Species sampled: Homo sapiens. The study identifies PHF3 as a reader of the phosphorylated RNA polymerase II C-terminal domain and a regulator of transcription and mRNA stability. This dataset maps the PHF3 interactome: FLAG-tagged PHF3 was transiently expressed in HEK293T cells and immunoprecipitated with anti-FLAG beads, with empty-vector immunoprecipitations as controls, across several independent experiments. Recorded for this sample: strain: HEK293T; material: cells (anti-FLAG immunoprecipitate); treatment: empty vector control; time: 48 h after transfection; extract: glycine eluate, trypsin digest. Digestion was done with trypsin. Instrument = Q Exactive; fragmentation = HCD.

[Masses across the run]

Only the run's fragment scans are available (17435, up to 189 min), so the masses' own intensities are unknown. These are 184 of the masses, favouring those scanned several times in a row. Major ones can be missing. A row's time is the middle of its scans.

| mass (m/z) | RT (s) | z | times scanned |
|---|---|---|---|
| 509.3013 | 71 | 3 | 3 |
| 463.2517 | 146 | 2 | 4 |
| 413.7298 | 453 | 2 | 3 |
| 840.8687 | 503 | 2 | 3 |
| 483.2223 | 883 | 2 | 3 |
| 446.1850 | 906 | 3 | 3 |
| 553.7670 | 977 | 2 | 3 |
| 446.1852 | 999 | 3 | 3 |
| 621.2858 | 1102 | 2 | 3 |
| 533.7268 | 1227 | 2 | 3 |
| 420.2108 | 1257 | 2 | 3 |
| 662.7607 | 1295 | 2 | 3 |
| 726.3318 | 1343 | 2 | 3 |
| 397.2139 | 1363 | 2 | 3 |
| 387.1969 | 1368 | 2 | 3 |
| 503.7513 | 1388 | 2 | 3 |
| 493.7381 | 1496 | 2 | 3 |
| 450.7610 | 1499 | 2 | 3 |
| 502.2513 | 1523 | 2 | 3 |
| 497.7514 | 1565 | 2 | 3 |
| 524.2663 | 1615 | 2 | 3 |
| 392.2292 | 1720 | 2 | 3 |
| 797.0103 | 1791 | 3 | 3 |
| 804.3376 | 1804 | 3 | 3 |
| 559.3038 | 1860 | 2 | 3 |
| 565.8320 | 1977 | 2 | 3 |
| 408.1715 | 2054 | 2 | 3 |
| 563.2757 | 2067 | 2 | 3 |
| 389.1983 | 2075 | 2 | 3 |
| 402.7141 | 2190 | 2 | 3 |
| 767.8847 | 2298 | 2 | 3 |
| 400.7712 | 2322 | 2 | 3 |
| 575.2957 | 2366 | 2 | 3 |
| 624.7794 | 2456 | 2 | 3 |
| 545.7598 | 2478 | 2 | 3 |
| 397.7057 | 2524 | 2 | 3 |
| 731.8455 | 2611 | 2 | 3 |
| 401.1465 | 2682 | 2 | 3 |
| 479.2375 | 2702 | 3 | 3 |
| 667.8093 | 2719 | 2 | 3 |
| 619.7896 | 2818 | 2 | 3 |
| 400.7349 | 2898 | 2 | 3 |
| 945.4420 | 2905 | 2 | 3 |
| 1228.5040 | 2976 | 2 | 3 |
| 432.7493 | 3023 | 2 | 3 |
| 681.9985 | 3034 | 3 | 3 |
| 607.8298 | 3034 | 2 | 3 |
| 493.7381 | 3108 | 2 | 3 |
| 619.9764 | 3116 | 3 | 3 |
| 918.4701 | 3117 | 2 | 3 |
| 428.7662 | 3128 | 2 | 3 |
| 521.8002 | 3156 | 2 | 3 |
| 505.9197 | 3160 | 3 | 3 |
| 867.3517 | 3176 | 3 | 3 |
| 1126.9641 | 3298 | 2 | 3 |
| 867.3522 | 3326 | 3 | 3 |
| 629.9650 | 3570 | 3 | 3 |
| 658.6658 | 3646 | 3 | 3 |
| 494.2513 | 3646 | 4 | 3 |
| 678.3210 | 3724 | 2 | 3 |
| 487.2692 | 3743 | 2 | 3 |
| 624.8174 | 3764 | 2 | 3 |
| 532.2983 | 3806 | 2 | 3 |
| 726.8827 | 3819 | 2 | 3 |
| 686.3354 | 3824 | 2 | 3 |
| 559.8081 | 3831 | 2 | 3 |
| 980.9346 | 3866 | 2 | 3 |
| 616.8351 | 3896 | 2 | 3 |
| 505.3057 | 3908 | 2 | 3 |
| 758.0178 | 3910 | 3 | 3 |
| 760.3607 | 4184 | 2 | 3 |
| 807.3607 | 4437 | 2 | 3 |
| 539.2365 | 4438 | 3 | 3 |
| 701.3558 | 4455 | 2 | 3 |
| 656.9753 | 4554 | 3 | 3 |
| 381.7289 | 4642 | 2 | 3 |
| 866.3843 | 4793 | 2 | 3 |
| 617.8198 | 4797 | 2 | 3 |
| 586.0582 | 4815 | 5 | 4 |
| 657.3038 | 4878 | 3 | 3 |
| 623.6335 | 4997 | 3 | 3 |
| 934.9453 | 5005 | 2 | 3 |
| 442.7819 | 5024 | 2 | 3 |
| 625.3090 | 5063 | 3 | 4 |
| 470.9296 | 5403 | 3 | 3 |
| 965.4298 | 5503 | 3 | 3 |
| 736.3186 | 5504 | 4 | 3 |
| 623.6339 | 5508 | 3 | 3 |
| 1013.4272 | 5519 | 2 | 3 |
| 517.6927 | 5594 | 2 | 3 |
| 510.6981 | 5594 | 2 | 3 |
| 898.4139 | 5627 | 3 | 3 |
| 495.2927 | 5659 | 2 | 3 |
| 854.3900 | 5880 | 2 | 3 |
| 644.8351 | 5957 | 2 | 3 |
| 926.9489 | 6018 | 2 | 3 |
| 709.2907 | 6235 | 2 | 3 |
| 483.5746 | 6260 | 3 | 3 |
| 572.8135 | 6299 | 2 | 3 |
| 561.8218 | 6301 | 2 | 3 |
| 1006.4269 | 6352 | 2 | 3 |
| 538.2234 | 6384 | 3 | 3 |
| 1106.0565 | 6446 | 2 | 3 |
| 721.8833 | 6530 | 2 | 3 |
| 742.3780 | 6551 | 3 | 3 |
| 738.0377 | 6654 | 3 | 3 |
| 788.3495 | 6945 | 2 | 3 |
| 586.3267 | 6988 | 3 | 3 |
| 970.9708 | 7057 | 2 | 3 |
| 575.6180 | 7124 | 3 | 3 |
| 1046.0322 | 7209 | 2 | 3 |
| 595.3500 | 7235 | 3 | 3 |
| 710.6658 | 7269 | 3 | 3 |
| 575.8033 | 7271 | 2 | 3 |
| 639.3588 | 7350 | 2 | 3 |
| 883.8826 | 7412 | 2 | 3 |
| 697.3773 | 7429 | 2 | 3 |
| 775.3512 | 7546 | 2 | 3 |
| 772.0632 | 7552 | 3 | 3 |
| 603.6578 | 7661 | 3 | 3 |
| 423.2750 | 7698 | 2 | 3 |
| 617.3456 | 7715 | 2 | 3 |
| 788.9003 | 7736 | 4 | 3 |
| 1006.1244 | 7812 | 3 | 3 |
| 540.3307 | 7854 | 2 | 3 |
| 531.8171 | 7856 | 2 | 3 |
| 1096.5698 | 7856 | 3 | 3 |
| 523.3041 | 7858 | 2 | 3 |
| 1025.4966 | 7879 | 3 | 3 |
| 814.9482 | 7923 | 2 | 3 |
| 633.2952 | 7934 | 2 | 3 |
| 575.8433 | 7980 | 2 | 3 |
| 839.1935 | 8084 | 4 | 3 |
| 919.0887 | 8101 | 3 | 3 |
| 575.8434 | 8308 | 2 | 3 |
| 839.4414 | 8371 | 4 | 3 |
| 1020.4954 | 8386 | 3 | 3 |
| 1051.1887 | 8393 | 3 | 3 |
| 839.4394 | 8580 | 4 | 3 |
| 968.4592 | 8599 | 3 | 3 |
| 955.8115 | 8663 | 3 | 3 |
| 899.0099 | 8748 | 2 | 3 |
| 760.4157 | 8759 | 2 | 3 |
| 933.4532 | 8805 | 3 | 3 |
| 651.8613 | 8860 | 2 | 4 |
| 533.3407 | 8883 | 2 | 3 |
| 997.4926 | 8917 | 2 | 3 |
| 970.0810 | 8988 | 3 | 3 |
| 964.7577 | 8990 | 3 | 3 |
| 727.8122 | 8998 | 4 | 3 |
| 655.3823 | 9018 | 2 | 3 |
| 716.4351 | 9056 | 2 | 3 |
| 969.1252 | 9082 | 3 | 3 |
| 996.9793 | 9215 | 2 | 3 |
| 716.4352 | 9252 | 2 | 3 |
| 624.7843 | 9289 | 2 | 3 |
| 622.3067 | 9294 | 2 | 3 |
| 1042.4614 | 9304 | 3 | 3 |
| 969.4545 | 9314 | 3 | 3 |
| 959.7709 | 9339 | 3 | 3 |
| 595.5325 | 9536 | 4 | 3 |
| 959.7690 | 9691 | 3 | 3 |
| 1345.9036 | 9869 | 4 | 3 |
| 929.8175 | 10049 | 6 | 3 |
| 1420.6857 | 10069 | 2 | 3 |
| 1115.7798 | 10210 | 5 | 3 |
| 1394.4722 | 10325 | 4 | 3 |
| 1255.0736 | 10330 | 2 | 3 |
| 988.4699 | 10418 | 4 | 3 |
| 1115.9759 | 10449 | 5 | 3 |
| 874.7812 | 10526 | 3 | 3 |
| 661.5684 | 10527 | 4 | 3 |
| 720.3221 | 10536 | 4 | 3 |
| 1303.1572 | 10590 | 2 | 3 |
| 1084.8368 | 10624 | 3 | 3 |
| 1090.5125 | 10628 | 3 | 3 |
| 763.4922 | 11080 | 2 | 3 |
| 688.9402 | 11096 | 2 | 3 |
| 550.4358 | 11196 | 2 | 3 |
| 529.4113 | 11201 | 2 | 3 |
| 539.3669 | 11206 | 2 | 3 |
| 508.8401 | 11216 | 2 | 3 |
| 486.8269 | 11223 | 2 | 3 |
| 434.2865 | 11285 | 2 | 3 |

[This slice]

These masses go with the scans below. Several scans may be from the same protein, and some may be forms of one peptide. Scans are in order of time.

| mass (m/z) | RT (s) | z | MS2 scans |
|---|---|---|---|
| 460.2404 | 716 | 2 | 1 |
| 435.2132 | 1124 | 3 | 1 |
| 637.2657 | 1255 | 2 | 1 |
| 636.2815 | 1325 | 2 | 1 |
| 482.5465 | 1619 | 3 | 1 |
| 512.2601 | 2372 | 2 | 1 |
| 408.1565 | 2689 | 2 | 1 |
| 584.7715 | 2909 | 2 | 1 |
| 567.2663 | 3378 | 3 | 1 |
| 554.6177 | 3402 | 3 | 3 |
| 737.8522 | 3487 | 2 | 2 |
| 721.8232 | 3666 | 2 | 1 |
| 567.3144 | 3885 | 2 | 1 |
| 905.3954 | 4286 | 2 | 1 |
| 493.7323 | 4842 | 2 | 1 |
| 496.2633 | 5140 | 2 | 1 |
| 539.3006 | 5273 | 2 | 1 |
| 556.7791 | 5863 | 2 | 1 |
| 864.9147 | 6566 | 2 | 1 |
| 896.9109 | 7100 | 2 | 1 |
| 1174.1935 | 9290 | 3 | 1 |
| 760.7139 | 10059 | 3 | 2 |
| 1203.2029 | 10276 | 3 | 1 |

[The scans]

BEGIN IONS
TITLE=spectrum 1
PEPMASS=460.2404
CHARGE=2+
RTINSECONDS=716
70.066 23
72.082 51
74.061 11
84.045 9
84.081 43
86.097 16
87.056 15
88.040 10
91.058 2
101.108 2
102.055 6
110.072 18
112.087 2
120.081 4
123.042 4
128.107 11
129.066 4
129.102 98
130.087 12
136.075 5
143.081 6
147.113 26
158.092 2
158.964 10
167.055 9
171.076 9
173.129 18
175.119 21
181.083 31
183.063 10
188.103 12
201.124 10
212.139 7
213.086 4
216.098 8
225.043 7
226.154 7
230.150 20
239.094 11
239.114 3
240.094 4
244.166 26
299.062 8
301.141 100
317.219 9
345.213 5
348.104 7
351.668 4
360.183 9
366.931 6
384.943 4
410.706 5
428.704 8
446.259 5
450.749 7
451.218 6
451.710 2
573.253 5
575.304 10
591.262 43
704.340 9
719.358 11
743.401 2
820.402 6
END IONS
Proposed peptide: VTKPC(mmts)TPK (prob. 99%)
Labelled peaks: 70.066 -> immonium P | 72.082 -> immonium V | 74.061 -> immonium T | 84.081 -> immonium K-NH3 | 101.108 -> immonium K | 129.102 -> y1-H2O | 130.087 -> y1-NH3 | 147.113 -> y1 | 173.129 -> a2 | 201.124 -> b2 | 226.154 -> y2-H2O | 239.094 -> y4-NH3++ | 244.166 -> y2 | 345.213 -> y3 | 348.104 -> int. PC(mmts)T | 351.668 -> y6-NH3++ | 360.183 -> y6++ | 410.706 -> y7++ | 573.253 -> y5-H2O | 591.262 -> y5 | 719.358 -> y6 | 820.402 -> y7

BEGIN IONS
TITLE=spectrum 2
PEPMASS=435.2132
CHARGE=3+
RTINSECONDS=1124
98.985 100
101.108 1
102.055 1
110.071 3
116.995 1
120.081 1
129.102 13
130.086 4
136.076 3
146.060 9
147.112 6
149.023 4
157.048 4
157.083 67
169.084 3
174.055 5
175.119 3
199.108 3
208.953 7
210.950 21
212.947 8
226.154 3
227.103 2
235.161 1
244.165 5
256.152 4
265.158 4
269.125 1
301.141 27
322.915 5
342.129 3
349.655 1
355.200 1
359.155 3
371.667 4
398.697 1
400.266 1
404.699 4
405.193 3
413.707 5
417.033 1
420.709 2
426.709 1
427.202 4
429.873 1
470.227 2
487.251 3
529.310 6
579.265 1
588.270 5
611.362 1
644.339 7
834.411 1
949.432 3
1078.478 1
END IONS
Proposed peptide: KPEDW(kyn)DERPK (prob. 90%)
Labelled peaks: 101.108 -> a1 | 102.055 -> immonium E | 129.102 -> y1-H2O | 130.086 -> y1-NH3 | 147.112 -> y1 | 226.154 -> b2 | 227.103 -> b4-NH3++ | 244.165 -> y2 | 256.152 -> y4-H2O++ | 265.158 -> y4++ | 355.200 -> b3 | 400.266 -> y3 | 470.227 -> b4 | 529.310 -> y4 | 579.265 -> b9++ | 588.270 -> y9++ | 644.339 -> y5 | 834.411 -> y6 | 949.432 -> y7 | 1078.478 -> y8

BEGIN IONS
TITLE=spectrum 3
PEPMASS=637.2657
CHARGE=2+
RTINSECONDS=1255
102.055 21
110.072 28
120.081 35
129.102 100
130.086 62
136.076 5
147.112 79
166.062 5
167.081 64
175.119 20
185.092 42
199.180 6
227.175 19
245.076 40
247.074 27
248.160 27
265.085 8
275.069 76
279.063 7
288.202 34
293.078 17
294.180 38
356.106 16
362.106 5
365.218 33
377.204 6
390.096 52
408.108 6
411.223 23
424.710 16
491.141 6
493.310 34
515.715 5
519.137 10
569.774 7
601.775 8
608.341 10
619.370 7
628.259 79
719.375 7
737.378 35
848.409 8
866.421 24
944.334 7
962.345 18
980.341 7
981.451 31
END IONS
Proposed peptide: EM(diox)DEEDKAFK (prob. 90%)
Labelled peaks: 102.055 -> a1 | 120.081 -> immonium F | 129.102 -> y1-H2O | 130.086 -> y1-NH3 | 147.112 -> y1 | 245.076 -> int. DE | 265.085 -> a2 | 275.069 -> b2-H2O | 279.063 -> int. M(diox)D | 293.078 -> b2 | 294.180 -> y2 | 365.218 -> y3 | 390.096 -> b3-H2O | 408.108 -> b3 | 424.710 -> y7-H2O++ | 493.310 -> y4 | 519.137 -> b4-H2O | 608.341 -> y5 | 628.259 -> p-H2O++ | 719.375 -> y6-H2O | 737.378 -> y6 | 848.409 -> y7-H2O | 866.421 -> y7 | 962.345 -> b8-H2O | 980.341 -> b8 | 981.451 -> y8

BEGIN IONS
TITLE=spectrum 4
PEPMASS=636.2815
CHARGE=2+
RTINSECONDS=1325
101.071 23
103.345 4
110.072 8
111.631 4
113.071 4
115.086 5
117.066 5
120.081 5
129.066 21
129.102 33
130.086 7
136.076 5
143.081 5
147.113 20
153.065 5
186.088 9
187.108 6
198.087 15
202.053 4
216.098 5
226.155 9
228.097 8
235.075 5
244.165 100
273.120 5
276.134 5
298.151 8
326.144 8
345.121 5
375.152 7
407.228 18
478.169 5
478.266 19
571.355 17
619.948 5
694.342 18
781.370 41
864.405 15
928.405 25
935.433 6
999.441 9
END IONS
Proposed peptide: GAGSAM(ox)STDAYPK (prob. 99%)
Labelled peaks: 101.071 -> a2 | 129.066 -> b2 | 129.102 -> y1-H2O | 130.086 -> y1-NH3 | 136.076 -> immonium Y | 147.113 -> y1 | 186.088 -> b3 | 198.087 -> int. AGS-H2O | 216.098 -> int. AGS | 226.155 -> y2-H2O | 235.075 -> int. M(ox)S | 244.165 -> y2 | 273.120 -> b4 | 326.144 -> b5-H2O | 375.152 -> int. STDA | 407.228 -> y3 | 478.266 -> y4 | 694.342 -> y6 | 781.370 -> y7 | 864.405 -> y8-CH4SO | 928.405 -> y8 | 999.441 -> y9

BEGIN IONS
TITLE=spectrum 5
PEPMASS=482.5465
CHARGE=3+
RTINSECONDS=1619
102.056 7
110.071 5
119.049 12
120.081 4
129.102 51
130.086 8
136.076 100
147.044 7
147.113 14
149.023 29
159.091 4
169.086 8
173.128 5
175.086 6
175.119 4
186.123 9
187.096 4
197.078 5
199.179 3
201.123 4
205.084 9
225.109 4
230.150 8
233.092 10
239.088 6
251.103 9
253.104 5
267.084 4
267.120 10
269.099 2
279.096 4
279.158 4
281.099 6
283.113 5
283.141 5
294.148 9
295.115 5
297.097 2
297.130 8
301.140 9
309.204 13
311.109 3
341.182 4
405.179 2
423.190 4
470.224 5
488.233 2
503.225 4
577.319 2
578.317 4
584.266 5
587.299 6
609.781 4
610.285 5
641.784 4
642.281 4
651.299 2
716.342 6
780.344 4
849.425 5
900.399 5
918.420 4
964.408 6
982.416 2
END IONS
Proposed peptide: YDGKW(ox)EVEEM(ox)K (prob. 90%)
Labelled peaks: 102.056 -> immonium E | 129.102 -> y1-H2O | 130.086 -> y1-NH3 | 136.076 -> immonium Y | 147.113 -> y1 | 159.091 -> immonium W | 230.150 -> y2-CH4SO | 251.103 -> a2 | 279.096 -> b2 | 294.148 -> y2 | 405.179 -> y3-H2O | 423.190 -> y3 | 488.233 -> y4-CH4SO | 503.225 -> int. DGKW(ox) | 584.266 -> y9++ | 587.299 -> y5-CH4SO | 609.781 -> y10-CH4SO++ | 610.285 -> y10-CH4SO++ isotope | 641.784 -> y10++ | 642.281 -> y10++ isotope | 651.299 -> y5 | 716.342 -> y6-CH4SO | 780.344 -> y6 | 918.420 -> y7-CH4SO | 964.408 -> y7-H2O | 982.416 -> y7

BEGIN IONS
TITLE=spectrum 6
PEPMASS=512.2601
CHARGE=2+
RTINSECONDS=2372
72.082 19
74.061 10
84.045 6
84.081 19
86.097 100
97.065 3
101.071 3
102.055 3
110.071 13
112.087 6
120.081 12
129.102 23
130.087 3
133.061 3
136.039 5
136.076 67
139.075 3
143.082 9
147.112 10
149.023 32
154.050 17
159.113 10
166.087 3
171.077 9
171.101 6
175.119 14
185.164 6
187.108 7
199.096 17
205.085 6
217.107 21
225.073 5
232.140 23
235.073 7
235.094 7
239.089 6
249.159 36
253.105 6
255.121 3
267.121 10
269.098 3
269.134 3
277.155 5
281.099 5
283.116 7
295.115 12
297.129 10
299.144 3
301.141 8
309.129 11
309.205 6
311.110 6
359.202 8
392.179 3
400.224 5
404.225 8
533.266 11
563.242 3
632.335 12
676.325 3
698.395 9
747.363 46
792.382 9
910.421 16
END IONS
Proposed peptide: IYDVEQTR (prob. 99%)
Labelled peaks: 72.082 -> immonium V | 74.061 -> immonium T | 84.045 -> immonium E-H2O | 86.097 -> immonium L/I | 101.071 -> immonium Q | 102.055 -> immonium E | 112.087 -> immonium R-NH3 | 136.076 -> immonium Y | 175.119 -> y1 | 249.159 -> a2 | 277.155 -> b2 | 392.179 -> b3 | 404.225 -> y3 | 533.266 -> y4 | 632.335 -> y5 | 747.363 -> y6 | 910.421 -> y7

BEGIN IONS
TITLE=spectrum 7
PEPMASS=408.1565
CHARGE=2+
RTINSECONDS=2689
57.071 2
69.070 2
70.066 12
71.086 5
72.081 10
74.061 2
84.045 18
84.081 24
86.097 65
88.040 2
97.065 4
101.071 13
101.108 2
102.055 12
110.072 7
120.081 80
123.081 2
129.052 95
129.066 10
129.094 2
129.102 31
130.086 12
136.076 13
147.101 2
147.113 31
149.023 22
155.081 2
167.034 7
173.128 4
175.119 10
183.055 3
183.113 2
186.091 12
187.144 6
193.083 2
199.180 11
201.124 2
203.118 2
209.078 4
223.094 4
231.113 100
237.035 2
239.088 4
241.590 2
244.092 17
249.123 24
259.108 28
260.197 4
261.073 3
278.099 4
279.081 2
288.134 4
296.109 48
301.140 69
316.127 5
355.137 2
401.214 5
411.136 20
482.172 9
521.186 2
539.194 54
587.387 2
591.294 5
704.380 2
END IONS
Proposed peptide: EFGADC(mmts)K (prob. 98%)
Labelled peaks: 84.045 -> immonium E-H2O | 84.081 -> immonium K-NH3 | 88.040 -> immonium D | 101.108 -> immonium K | 102.055 -> a1 | 120.081 -> immonium F | 129.102 -> y1-H2O | 130.086 -> y1-NH3 | 147.113 -> y1 | 241.590 -> y4++ | 244.092 -> int. GAD | 249.123 -> a2 | 259.108 -> b2-H2O | 278.099 -> y2-H2O | 279.081 -> y2-NH3 | 296.109 -> y2 | 316.127 -> b3-H2O | 411.136 -> y3 | 482.172 -> y4 | 521.186 -> y5-H2O | 539.194 -> y5

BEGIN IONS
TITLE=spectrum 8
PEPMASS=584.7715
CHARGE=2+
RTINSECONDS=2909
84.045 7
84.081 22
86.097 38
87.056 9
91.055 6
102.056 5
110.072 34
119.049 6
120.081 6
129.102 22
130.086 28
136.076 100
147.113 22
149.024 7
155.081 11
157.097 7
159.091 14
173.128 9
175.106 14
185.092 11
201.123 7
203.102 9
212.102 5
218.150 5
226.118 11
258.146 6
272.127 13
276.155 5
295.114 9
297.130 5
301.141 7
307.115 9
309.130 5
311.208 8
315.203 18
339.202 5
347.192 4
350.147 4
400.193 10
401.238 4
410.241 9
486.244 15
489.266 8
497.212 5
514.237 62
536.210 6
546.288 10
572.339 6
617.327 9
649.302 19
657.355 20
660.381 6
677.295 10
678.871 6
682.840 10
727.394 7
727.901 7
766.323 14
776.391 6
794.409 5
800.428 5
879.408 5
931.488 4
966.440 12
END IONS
Proposed peptide: TTSLC(mmts)AGPSASK (prob. 98%)
Labelled peaks: 84.081 -> immonium K-NH3 | 86.097 -> immonium L/I | 129.102 -> y1-H2O | 130.086 -> y1-NH3 | 147.113 -> y1 | 175.106 -> a2 | 185.092 -> b2-H2O | 203.102 -> b2 | 226.118 -> int. AGP | 272.127 -> b3-H2O | 489.266 -> y5 | 546.288 -> y6 | 617.327 -> y7 | 766.323 -> y8 | 879.408 -> y9 | 966.440 -> y10

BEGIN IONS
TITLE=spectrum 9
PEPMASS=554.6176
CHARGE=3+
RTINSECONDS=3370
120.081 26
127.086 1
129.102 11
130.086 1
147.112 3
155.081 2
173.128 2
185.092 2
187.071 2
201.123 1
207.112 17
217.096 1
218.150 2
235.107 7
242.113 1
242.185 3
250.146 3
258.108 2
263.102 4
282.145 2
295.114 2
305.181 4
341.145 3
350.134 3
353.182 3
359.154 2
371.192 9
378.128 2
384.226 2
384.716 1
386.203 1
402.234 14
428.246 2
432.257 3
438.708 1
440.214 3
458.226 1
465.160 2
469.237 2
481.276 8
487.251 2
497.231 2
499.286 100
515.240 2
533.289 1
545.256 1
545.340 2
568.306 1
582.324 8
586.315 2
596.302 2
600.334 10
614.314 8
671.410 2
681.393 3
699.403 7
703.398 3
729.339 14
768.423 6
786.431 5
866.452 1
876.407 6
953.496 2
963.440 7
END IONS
Proposed peptide: LKGEATVSFDDPPSAK (prob. 99%)
Labelled peaks: 120.081 -> immonium F | 129.102 -> y1-H2O | 130.086 -> y1-NH3 | 147.112 -> y1 | 185.092 -> int. PS | 187.071 -> int. GE | 201.123 -> y2-NH3 | 207.112 -> int. SF-CO | 217.096 -> int. SF-H2O | 218.150 -> y2 | 235.107 -> int. SF | 242.185 -> b2 | 250.146 -> b5++ | 258.108 -> int. GEA | 263.102 -> int. FD | 282.145 -> int. PPS | 305.181 -> y3 | 350.134 -> int. SFD | 353.182 -> int. PPSA | 359.154 -> int. GEAT | 378.128 -> int. FDD | 384.226 -> y4-H2O | 384.716 -> b8-H2O++ | 386.203 -> int. KGEA | 402.234 -> y4 | 428.246 -> b4 | 438.708 -> y8++ | 465.160 -> int. SFDD | 481.276 -> b5-H2O | 499.286 -> b5 | 582.324 -> b6-H2O | 596.302 -> y6-H2O | 600.334 -> b6 | 614.314 -> y6 | 671.410 -> a7 | 681.393 -> b7-H2O | 699.403 -> b7 | 729.339 -> y7 | 768.423 -> b8-H2O | 786.431 -> b8 | 876.407 -> y8 | 963.440 -> y9
Probable second peptide in the scan: GPSYGLSAEVK, charge 2, m/z 554.29; its peaks: 155.081 -> b2 | 242.113 -> b3 | 533.289 -> y5 | 703.398 -> y7 | 953.496 -> y9

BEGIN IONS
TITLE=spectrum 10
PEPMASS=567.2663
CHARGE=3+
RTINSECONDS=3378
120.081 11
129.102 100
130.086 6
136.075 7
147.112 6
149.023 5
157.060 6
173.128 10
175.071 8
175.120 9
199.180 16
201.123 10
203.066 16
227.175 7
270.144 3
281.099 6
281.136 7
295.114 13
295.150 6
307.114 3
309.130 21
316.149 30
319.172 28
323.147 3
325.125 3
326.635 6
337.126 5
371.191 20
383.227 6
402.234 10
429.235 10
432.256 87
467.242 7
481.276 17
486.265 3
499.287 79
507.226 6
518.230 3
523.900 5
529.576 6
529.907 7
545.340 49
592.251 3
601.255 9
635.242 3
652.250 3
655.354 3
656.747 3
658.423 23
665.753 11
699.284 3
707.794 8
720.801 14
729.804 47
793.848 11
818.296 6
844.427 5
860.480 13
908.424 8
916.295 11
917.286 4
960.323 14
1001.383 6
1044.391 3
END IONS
Relative to scan 9, the neutral mass is about 37.95 Da heavier. Recurring here: scan 9's b5, y1 and y4. Moved by the same mass: scan 9's y9 to 1001.383.
Proposed peptide: LKGEATVSFDDPPSAK plus a calcium ion in place of two protons (+37.947 Da), site not determined (prob. 90%)
Labelled peaks: 120.081 -> immonium F | 129.102 -> y1-H2O | 130.086 -> y1-NH3 | 147.112 -> y1 | 201.123 -> y2-NH3 | 326.635 -> y6++ | 402.234 -> y4 | 481.276 -> b5-H2O | 499.287 -> b5 | 592.251 -> b11-H2O++ | 601.255 -> b11++ | 720.801 -> y14-H2O++ | 729.804 -> y14++ | 793.848 -> y15++ | 1001.383 -> y9

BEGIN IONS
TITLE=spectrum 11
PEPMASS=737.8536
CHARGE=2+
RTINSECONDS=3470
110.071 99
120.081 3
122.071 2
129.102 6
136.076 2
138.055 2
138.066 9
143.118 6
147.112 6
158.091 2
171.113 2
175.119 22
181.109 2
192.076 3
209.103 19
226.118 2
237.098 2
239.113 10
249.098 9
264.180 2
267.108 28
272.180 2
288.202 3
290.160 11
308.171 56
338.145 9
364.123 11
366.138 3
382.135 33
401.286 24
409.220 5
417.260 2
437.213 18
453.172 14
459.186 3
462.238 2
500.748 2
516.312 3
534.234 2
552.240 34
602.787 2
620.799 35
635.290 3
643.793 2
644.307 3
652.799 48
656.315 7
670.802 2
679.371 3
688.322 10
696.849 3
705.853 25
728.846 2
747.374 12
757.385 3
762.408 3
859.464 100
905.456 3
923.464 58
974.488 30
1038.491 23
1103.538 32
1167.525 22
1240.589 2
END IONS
Proposed peptide: VAHEDPM(ox)YDIIR (prob. 99%)
Labelled peaks: 110.071 -> immonium H | 136.076 -> immonium Y | 143.118 -> a2 | 158.091 -> y1-NH3 | 171.113 -> b2 | 175.119 -> y1 | 181.109 -> int. AH-CO | 209.103 -> int. AH | 239.113 -> int. HE-CO | 249.098 -> int. HE-H2O | 267.108 -> int. HE | 288.202 -> y2 | 290.160 -> b3-H2O | 308.171 -> b3 | 338.145 -> int. AHE | 364.123 -> int. HED-H2O | 382.135 -> int. HED | 401.286 -> y3 | 409.220 -> a4 | 437.213 -> b4 | 453.172 -> int. AHED | 462.238 -> y7++ | 516.312 -> y4 | 534.234 -> b5-H2O | 552.240 -> b5 | 620.799 -> y10-CH4SO++ | 643.793 -> y10-H2O++ | 652.799 -> y10++ | 656.315 -> y11-CH4SO++ | 679.371 -> y5 | 688.322 -> y11++ | 705.853 -> p-CH4SO++ | 728.846 -> p-H2O++ | 762.408 -> y6-CH4SO | 859.464 -> y7-CH4SO | 905.456 -> y7-H2O | 923.464 -> y7 | 974.488 -> y8-CH4SO | 1038.491 -> y8 | 1103.538 -> y9-CH4SO | 1167.525 -> y9 | 1240.589 -> y10-CH4SO

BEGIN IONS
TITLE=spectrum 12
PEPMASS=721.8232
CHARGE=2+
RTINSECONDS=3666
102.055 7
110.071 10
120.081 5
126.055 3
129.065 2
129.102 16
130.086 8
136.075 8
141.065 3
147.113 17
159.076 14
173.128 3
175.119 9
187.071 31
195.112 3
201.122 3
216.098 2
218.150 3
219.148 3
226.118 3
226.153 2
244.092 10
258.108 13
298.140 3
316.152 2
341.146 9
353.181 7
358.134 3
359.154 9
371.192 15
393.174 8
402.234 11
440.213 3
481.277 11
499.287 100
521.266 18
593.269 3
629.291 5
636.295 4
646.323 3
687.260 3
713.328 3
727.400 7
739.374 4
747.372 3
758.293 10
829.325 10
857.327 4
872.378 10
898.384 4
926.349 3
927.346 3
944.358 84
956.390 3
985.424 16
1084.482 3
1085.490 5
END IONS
Relative to scan 9, the neutral mass is about 219.20 Da lighter. Shared peaks include that scan's y1, y2 and y4.
Proposed peptide: GEATVSFDDPPSAK with a sodium ion in place of a proton (+21.982 Da); the site is not settled (prob. 90%)
Labelled peaks: 102.055 -> immonium E | 120.081 -> immonium F | 129.102 -> y1-H2O | 130.086 -> y1-NH3 | 147.113 -> y1 | 159.076 -> a2 | 187.071 -> b2 | 195.112 -> int. PP | 201.122 -> y2-NH3 | 218.150 -> y2 | 258.108 -> b3 | 341.146 -> b4-H2O | 353.181 -> int. PPSA | 359.154 -> b4 | 402.234 -> y4 | 440.213 -> b5-H2O | 481.277 -> y5-H2O | 499.287 -> y5 | 593.269 -> y11++ | 636.295 -> y6 | 898.384 -> y8 | 926.349 -> b9-H2O | 927.346 -> b9-H2O isotope | 944.358 -> b9 | 985.424 -> y9 | 1084.482 -> y10

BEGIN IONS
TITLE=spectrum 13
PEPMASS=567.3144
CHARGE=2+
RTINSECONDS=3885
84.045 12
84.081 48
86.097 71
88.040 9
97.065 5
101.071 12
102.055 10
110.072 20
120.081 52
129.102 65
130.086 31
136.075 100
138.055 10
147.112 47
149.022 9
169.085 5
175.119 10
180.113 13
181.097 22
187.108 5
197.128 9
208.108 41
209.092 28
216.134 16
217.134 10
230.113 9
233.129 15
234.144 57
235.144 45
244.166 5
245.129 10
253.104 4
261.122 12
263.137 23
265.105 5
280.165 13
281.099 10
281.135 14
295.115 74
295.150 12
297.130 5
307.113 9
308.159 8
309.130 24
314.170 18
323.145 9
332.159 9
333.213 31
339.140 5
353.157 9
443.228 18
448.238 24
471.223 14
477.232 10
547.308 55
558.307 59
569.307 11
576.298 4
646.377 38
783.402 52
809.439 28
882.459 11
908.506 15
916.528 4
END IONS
Proposed peptide: QPVYVVDVSK (prob. 99%)
Labelled peaks: 84.045 -> immonium Q-NH3 | 84.081 -> immonium K-NH3 | 88.040 -> immonium D | 101.071 -> a1 | 129.102 -> y1-H2O | 130.086 -> y1-NH3 | 136.075 -> immonium Y | 147.112 -> y1 | 187.108 -> int. VS | 197.128 -> int. PV | 208.108 -> b2-H2O | 209.092 -> b2-NH3 | 216.134 -> y2-H2O | 234.144 -> y2 | 235.144 -> int. VY-CO | 263.137 -> int. VY | 308.159 -> b3-NH3 | 314.170 -> int. VVD | 333.213 -> y3 | 448.238 -> y4 | 471.223 -> b4-NH3 | 477.232 -> int. YVVD | 547.308 -> y5 | 558.307 -> p-H2O++ | 569.307 -> b5-H2O | 646.377 -> y6 | 783.402 -> b7-H2O | 809.439 -> y7 | 908.506 -> y8

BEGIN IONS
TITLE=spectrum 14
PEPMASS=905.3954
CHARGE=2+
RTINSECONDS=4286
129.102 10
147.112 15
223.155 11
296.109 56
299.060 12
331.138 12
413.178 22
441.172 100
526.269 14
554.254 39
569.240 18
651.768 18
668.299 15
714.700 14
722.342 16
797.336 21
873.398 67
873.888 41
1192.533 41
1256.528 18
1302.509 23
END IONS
Proposed peptide: SSEHINEGETAM(ox)LVC(mmts)K (prob. 90%)
Labelled peaks: 129.102 -> y1-H2O | 147.112 -> y1 | 296.109 -> y2 | 413.178 -> a4 | 441.172 -> b4 | 554.254 -> b5 | 569.240 -> b11-H2O++ | 651.768 -> b12++ | 668.299 -> b6 | 797.336 -> b7 | 1192.533 -> y11-CH4SO | 1256.528 -> y11 | 1302.509 -> b12

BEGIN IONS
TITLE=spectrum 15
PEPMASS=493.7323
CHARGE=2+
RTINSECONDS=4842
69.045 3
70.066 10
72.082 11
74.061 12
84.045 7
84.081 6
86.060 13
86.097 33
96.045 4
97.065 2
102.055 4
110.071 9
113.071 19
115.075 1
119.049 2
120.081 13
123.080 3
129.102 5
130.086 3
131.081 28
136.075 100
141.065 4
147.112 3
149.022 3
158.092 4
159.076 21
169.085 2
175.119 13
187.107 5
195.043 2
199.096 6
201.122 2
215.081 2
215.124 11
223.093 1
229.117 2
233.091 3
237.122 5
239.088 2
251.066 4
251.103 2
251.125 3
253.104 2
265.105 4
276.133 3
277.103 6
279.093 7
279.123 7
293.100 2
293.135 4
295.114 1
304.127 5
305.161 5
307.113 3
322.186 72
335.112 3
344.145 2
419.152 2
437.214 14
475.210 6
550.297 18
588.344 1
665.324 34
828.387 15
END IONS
Proposed peptide: GTYDLDFR (prob. 99%)
Labelled peaks: 74.061 -> immonium T | 86.097 -> immonium L/I | 120.081 -> immonium F | 131.081 -> a2 | 136.075 -> immonium Y | 141.065 -> b2-H2O | 158.092 -> y1-NH3 | 159.076 -> b2 | 175.119 -> y1 | 201.122 -> int. DL-CO | 229.117 -> int. DL | 304.127 -> b3-H2O | 305.161 -> y2-NH3 | 322.186 -> y2 | 344.145 -> int. DLD | 419.152 -> b4-H2O | 437.214 -> y3 | 550.297 -> y4 | 665.324 -> y5 | 828.387 -> y6

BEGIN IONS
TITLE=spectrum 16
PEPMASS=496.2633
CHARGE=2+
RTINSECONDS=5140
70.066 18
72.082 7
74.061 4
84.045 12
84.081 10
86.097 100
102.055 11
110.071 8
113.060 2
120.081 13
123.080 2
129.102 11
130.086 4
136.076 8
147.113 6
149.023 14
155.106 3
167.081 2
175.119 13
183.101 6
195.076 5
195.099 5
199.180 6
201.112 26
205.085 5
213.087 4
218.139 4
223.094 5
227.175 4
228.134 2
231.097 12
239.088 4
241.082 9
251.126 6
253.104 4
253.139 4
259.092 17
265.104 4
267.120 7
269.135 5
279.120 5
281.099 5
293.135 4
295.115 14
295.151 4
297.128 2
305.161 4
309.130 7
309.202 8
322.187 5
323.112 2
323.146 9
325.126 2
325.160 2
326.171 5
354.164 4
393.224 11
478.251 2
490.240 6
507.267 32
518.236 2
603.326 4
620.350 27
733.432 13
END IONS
Proposed peptide: EEILNAFR (prob. 99%)
Labelled peaks: 84.045 -> immonium E-H2O | 86.097 -> immonium L/I | 102.055 -> a1 | 120.081 -> immonium F | 175.119 -> y1 | 199.180 -> int. IL-CO | 227.175 -> int. IL | 228.134 -> int. LN | 231.097 -> a2 | 241.082 -> b2-H2O | 259.092 -> b2 | 305.161 -> y2-NH3 | 322.187 -> y2 | 354.164 -> b3-H2O | 393.224 -> y3 | 490.240 -> y4-NH3 | 507.267 -> y4 | 603.326 -> y5-NH3 | 620.350 -> y5 | 733.432 -> y6

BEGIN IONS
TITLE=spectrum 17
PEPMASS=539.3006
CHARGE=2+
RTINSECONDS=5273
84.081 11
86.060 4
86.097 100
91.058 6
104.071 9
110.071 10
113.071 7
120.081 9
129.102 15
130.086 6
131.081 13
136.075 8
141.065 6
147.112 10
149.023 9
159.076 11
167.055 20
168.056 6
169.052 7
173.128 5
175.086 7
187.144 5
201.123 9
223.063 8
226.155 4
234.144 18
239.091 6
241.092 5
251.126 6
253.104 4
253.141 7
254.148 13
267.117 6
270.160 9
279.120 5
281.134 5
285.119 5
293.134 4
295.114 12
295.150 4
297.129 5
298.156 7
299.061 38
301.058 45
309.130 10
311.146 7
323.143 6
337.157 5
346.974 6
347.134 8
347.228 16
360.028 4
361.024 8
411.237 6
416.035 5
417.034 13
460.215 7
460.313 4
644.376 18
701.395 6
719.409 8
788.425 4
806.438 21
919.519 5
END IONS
Proposed peptide: GTLSGW(ox)ILSK (prob. 75%)
Labelled peaks: 84.081 -> immonium K-NH3 | 86.097 -> immonium L/I | 129.102 -> y1-H2O | 130.086 -> y1-NH3 | 131.081 -> a2 | 141.065 -> b2-H2O | 147.112 -> y1 | 159.076 -> b2 | 234.144 -> y2 | 254.148 -> b3-H2O | 347.134 -> int. SGW(ox) | 347.228 -> y3 | 460.215 -> int. LSGW(ox) | 460.313 -> y4 | 644.376 -> y5-H2O | 701.395 -> y6-H2O | 719.409 -> y6 | 788.425 -> y7-H2O | 806.438 -> y7 | 919.519 -> y8

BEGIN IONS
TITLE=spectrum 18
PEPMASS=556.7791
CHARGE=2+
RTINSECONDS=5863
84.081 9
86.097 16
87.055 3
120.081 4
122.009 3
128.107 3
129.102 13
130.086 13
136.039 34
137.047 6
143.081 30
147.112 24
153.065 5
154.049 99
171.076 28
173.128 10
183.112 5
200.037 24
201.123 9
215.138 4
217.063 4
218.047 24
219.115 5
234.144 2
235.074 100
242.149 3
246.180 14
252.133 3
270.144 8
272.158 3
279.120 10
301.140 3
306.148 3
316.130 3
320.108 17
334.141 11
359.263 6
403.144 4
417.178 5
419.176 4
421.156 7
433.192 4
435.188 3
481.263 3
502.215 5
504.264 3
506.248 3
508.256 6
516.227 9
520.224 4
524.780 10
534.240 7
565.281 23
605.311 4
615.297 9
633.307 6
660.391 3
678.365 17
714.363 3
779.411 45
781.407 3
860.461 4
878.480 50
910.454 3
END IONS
Proposed peptide: SM(ox)VTLGC(mmts)LVK (prob. 99%)
Labelled peaks: 84.081 -> immonium K-NH3 | 86.097 -> immonium L/I | 129.102 -> y1-H2O | 130.086 -> y1-NH3 | 147.112 -> y1 | 171.076 -> b2-CH4SO | 173.128 -> int. VT-CO | 183.112 -> int. VT-H2O | 201.123 -> int. VT | 215.138 -> int. TL | 217.063 -> b2-H2O | 235.074 -> b2 | 246.180 -> y2 | 270.144 -> b3-CH4SO | 272.158 -> int. TLG | 306.148 -> a3 | 316.130 -> b3-H2O | 320.108 -> int. LGC(mmts) | 334.141 -> b3 | 359.263 -> y3 | 417.178 -> b4-H2O | 419.176 -> int. GC(mmts)LV | 421.156 -> int. TLGC(mmts) | 433.192 -> int. LGC(mmts)L | 435.188 -> b4 | 508.256 -> y4 | 524.780 -> p-CH4SO++ | 565.281 -> y5 | 678.365 -> y6 | 779.411 -> y7 | 860.461 -> y8-H2O | 878.480 -> y8

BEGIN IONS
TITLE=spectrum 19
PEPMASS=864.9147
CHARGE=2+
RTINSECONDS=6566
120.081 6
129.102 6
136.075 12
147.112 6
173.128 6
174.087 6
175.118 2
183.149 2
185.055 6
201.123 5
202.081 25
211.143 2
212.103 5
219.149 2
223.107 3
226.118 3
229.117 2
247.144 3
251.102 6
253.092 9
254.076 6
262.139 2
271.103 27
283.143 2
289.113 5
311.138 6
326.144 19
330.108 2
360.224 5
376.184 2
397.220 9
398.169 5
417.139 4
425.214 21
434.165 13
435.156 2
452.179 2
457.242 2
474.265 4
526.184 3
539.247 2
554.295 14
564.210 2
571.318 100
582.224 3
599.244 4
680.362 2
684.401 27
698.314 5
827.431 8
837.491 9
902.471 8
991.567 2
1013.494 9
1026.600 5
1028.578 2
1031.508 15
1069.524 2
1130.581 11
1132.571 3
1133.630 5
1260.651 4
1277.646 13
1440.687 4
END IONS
Proposed peptide: NSSYFVEW(diox)IPNNVK (prob. 90%)
Labelled peaks: 120.081 -> immonium F | 129.102 -> y1-H2O | 136.075 -> immonium Y | 147.112 -> y1 | 174.087 -> a2 | 183.149 -> int. IP-CO | 185.055 -> b2-NH3 | 201.123 -> int. VE-CO | 202.081 -> b2 | 211.143 -> int. IP | 212.103 -> int. PN | 219.149 -> int. FV-CO | 223.107 -> int. SY-CO | 229.117 -> int. VE | 247.144 -> int. FV | 251.102 -> int. SY | 271.103 -> b3-H2O | 283.143 -> int. YF-CO | 289.113 -> b3 | 311.138 -> int. YF | 326.144 -> int. PNN | 360.224 -> y3 | 376.184 -> int. FVE | 398.169 -> int. SYF | 425.214 -> int. PNNV | 434.165 -> b4-H2O | 452.179 -> b4 | 457.242 -> y4-NH3 | 474.265 -> y4 | 539.247 -> int. YFVE | 554.295 -> y5-NH3 | 571.318 -> y5 | 599.244 -> b5 | 684.401 -> y6 | 698.314 -> b6 | 902.471 -> y7 | 1013.494 -> y8-H2O | 1031.508 -> y8 | 1130.581 -> y9 | 1277.646 -> y10

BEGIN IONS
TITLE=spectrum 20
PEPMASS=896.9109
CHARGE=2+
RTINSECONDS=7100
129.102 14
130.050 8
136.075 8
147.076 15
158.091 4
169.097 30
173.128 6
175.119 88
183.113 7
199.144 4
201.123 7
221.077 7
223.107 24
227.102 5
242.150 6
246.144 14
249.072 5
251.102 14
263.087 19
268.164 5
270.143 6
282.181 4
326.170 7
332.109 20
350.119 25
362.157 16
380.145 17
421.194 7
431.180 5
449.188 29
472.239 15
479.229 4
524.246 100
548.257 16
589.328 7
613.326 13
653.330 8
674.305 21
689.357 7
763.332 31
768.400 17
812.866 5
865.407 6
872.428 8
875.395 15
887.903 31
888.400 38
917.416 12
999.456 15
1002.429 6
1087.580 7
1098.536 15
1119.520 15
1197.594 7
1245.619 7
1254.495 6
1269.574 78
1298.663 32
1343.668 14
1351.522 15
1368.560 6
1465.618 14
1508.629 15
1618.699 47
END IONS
Proposed peptide: APVPTGEVYFADSFDR with a sodium ion in place of a proton (+21.982 Da) (unlocalised) (prob. 40%)
Labelled peaks: 136.075 -> immonium Y | 158.091 -> y1-NH3 | 169.097 -> b2 | 175.119 -> y1 | 251.102 -> int. E(na)V | 268.164 -> b3 | 524.246 -> y4 | 674.305 -> b7 | 763.332 -> y13++ | 812.866 -> y14++ | 887.903 -> p-H2O++ | 888.400 -> p-NH3++ | 1002.429 -> y8-H2O | 1119.520 -> y9 | 1269.574 -> b12 | 1508.629 -> y13-NH3 | 1618.699 -> b15

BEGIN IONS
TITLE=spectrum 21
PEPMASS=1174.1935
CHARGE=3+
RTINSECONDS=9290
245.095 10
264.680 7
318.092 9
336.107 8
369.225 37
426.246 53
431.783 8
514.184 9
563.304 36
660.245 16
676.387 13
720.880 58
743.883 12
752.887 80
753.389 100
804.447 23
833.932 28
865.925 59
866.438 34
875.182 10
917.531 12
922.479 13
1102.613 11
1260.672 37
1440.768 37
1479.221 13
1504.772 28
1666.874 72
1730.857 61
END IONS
Proposed peptide: VDSDDQWGEYSC(mmts)VFLPEPM(ox)GTANIQLHGPPR (prob. 90%)
Labelled peaks: 245.095 -> int. PM(ox) | 318.092 -> int. DSD | 336.107 -> int. SC(mmts)V | 369.225 -> y3 | 426.246 -> y4 | 514.184 -> b5-H2O | 563.304 -> y5 | 660.245 -> b6 | 676.387 -> y6 | 743.883 -> y14-H2O++ | 752.887 -> y14++ | 753.389 -> y14++ isotope | 804.447 -> y7 | 833.932 -> y16-CH4SO++ | 865.925 -> y16++ | 917.531 -> y8 | 922.479 -> y17++ | 1102.613 -> y10 | 1260.672 -> y12 | 1440.768 -> y14-CH4SO | 1504.772 -> y14 | 1666.874 -> y16-CH4SO | 1730.857 -> y16

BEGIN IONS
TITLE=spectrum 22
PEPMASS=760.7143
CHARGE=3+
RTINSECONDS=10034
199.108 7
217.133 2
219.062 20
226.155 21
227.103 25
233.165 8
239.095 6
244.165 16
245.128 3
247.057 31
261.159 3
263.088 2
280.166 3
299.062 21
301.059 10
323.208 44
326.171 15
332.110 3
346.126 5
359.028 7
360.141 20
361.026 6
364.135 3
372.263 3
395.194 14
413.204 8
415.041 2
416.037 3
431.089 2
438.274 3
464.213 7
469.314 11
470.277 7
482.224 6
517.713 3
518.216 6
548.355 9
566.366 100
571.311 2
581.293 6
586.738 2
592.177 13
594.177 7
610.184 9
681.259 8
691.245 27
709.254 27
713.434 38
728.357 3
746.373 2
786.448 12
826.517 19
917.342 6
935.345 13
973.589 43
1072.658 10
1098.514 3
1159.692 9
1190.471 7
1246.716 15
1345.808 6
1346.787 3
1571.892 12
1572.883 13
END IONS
Proposed peptide: PC(mmts)IC(mmts)TVPEVSSVFIFPPKPK (prob. 99%)
Labelled peaks: 199.108 -> int. PE-CO | 217.133 -> int. FP-CO | 219.062 -> a2 | 226.155 -> y2-H2O | 227.103 -> int. PE | 233.165 -> int. FI-CO | 244.165 -> y2 | 245.128 -> int. FP | 247.057 -> b2 | 261.159 -> int. FI | 263.088 -> int. C(mmts)I | 323.208 -> int. PPK | 326.171 -> int. VPE | 346.126 -> int. IC(mmts)T-H2O | 360.141 -> b3 | 364.135 -> int. IC(mmts)T | 372.263 -> y3 | 413.204 -> int. PEVS | 469.314 -> y4 | 470.277 -> int. FPPK | 566.366 -> y5 | 592.177 -> b5-H2O | 610.184 -> b5 | 681.259 -> a6 | 691.245 -> b6-H2O | 709.254 -> b6 | 713.434 -> y6 | 786.448 -> y14++ | 826.517 -> y7 | 917.342 -> b8-H2O | 935.345 -> b8 | 973.589 -> y8 | 1072.658 -> y9 | 1159.692 -> y10 | 1190.471 -> b11-H2O | 1246.716 -> y11 | 1345.808 -> y12 | 1571.892 -> y14 | 1572.883 -> y14 isotope

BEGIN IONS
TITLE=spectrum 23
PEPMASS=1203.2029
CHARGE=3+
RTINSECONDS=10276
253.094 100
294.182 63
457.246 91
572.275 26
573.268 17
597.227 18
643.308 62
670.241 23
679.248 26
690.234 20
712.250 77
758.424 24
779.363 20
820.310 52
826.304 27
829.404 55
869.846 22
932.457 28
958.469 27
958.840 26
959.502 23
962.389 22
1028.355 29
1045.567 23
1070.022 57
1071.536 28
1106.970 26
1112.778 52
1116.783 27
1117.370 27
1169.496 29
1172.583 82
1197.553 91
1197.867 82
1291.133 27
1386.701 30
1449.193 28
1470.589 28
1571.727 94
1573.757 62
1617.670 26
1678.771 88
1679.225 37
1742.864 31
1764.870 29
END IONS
Proposed peptide: not identified

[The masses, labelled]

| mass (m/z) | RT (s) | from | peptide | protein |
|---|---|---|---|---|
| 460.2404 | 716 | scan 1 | VTKPC(mmts)TPK | MDK |
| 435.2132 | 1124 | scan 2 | KPEDW(kyn)DERPK | CANX |
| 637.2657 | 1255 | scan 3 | EM(diox)DEEDKAFK | TMA7 |
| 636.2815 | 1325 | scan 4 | GAGSAM(ox)STDAYPK | SNAP29 |
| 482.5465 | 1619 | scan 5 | YDGKW(ox)EVEEM(ox)K | CANX |
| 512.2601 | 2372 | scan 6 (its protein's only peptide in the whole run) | IYDVEQTR | IQGAP2 (rests on one peptide) |
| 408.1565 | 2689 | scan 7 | EFGADC(mmts)K | MDK |
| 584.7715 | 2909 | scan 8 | TTSLC(mmts)AGPSASK | SLC4A1AP |
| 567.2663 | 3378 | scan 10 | LKGEATVSFDDPPSAK plus a calcium ion in place of two protons (+37.947 Da), site not determined | FUS |
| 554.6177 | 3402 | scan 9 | LKGEATVSFDDPPSAK | FUS |
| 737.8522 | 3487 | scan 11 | VAHEDPM(ox)YDIIR | RP9 |
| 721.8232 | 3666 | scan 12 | GEATVSFDDPPSAK with a sodium ion in place of a proton (+21.982 Da) (unlocalised) | FUS (or a close relative) |
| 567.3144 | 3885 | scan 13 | QPVYVVDVSK | NDUFA9 |
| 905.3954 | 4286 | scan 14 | SSEHINEGETAM(ox)LVC(mmts)K | BSG |
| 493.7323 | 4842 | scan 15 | GTYDLDFR | RBM6 |
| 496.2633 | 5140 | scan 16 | EEILNAFR | RBM6 |
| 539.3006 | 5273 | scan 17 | GTLSGW(ox)ILSK (uncertain) | CANX, if the peptide is right |
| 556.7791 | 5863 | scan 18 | SM(ox)VTLGC(mmts)LVK | - |
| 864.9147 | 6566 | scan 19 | NSSYFVEW(diox)IPNNVK | TUBB (or a close relative) |
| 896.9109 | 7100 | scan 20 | APVPTGEVYFADSFDR, carrying a sodium ion in place of a proton (+21.982 Da) at an undetermined site (only a guess) | CANX, if the peptide is right |
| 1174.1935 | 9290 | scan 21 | VDSDDQWGEYSC(mmts)VFLPEPM(ox)GTANIQLHGPPR | BSG |
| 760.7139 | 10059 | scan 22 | PC(mmts)IC(mmts)TVPEVSSVFIFPPKPK | - |
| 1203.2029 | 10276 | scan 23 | unlabelled | - |

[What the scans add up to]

- Scans 1 and 7: 2 peptides of Midkine (MDK, P21741). These scans cover residues 79-85 and 122-129 of its 143 residues.
- Scans 2 and 5: 2 peptides of Calnexin (CANX, P27824). These scans cover residues 100-110 and 283-292 of its 592 residues. Scans 17 and 20 may belong here too.
- Scans 9, 10 and 12: 2 peptides of RNA-binding protein FUS (FUS, P35637). These scans cover residues 333-348 of its 526 residues. 1 of the peptides could also come from a close relative.
- Scans 14 and 21: 2 peptides of Basigin (BSG, P35613). These scans cover residues 192-222 and 228-243 of its 385 residues.
- Scans 15 and 16: 2 peptides of RNA-binding protein 6 (RBM6, P78332). These scans cover residues 179-186 and 470-477 of its 1123 residues.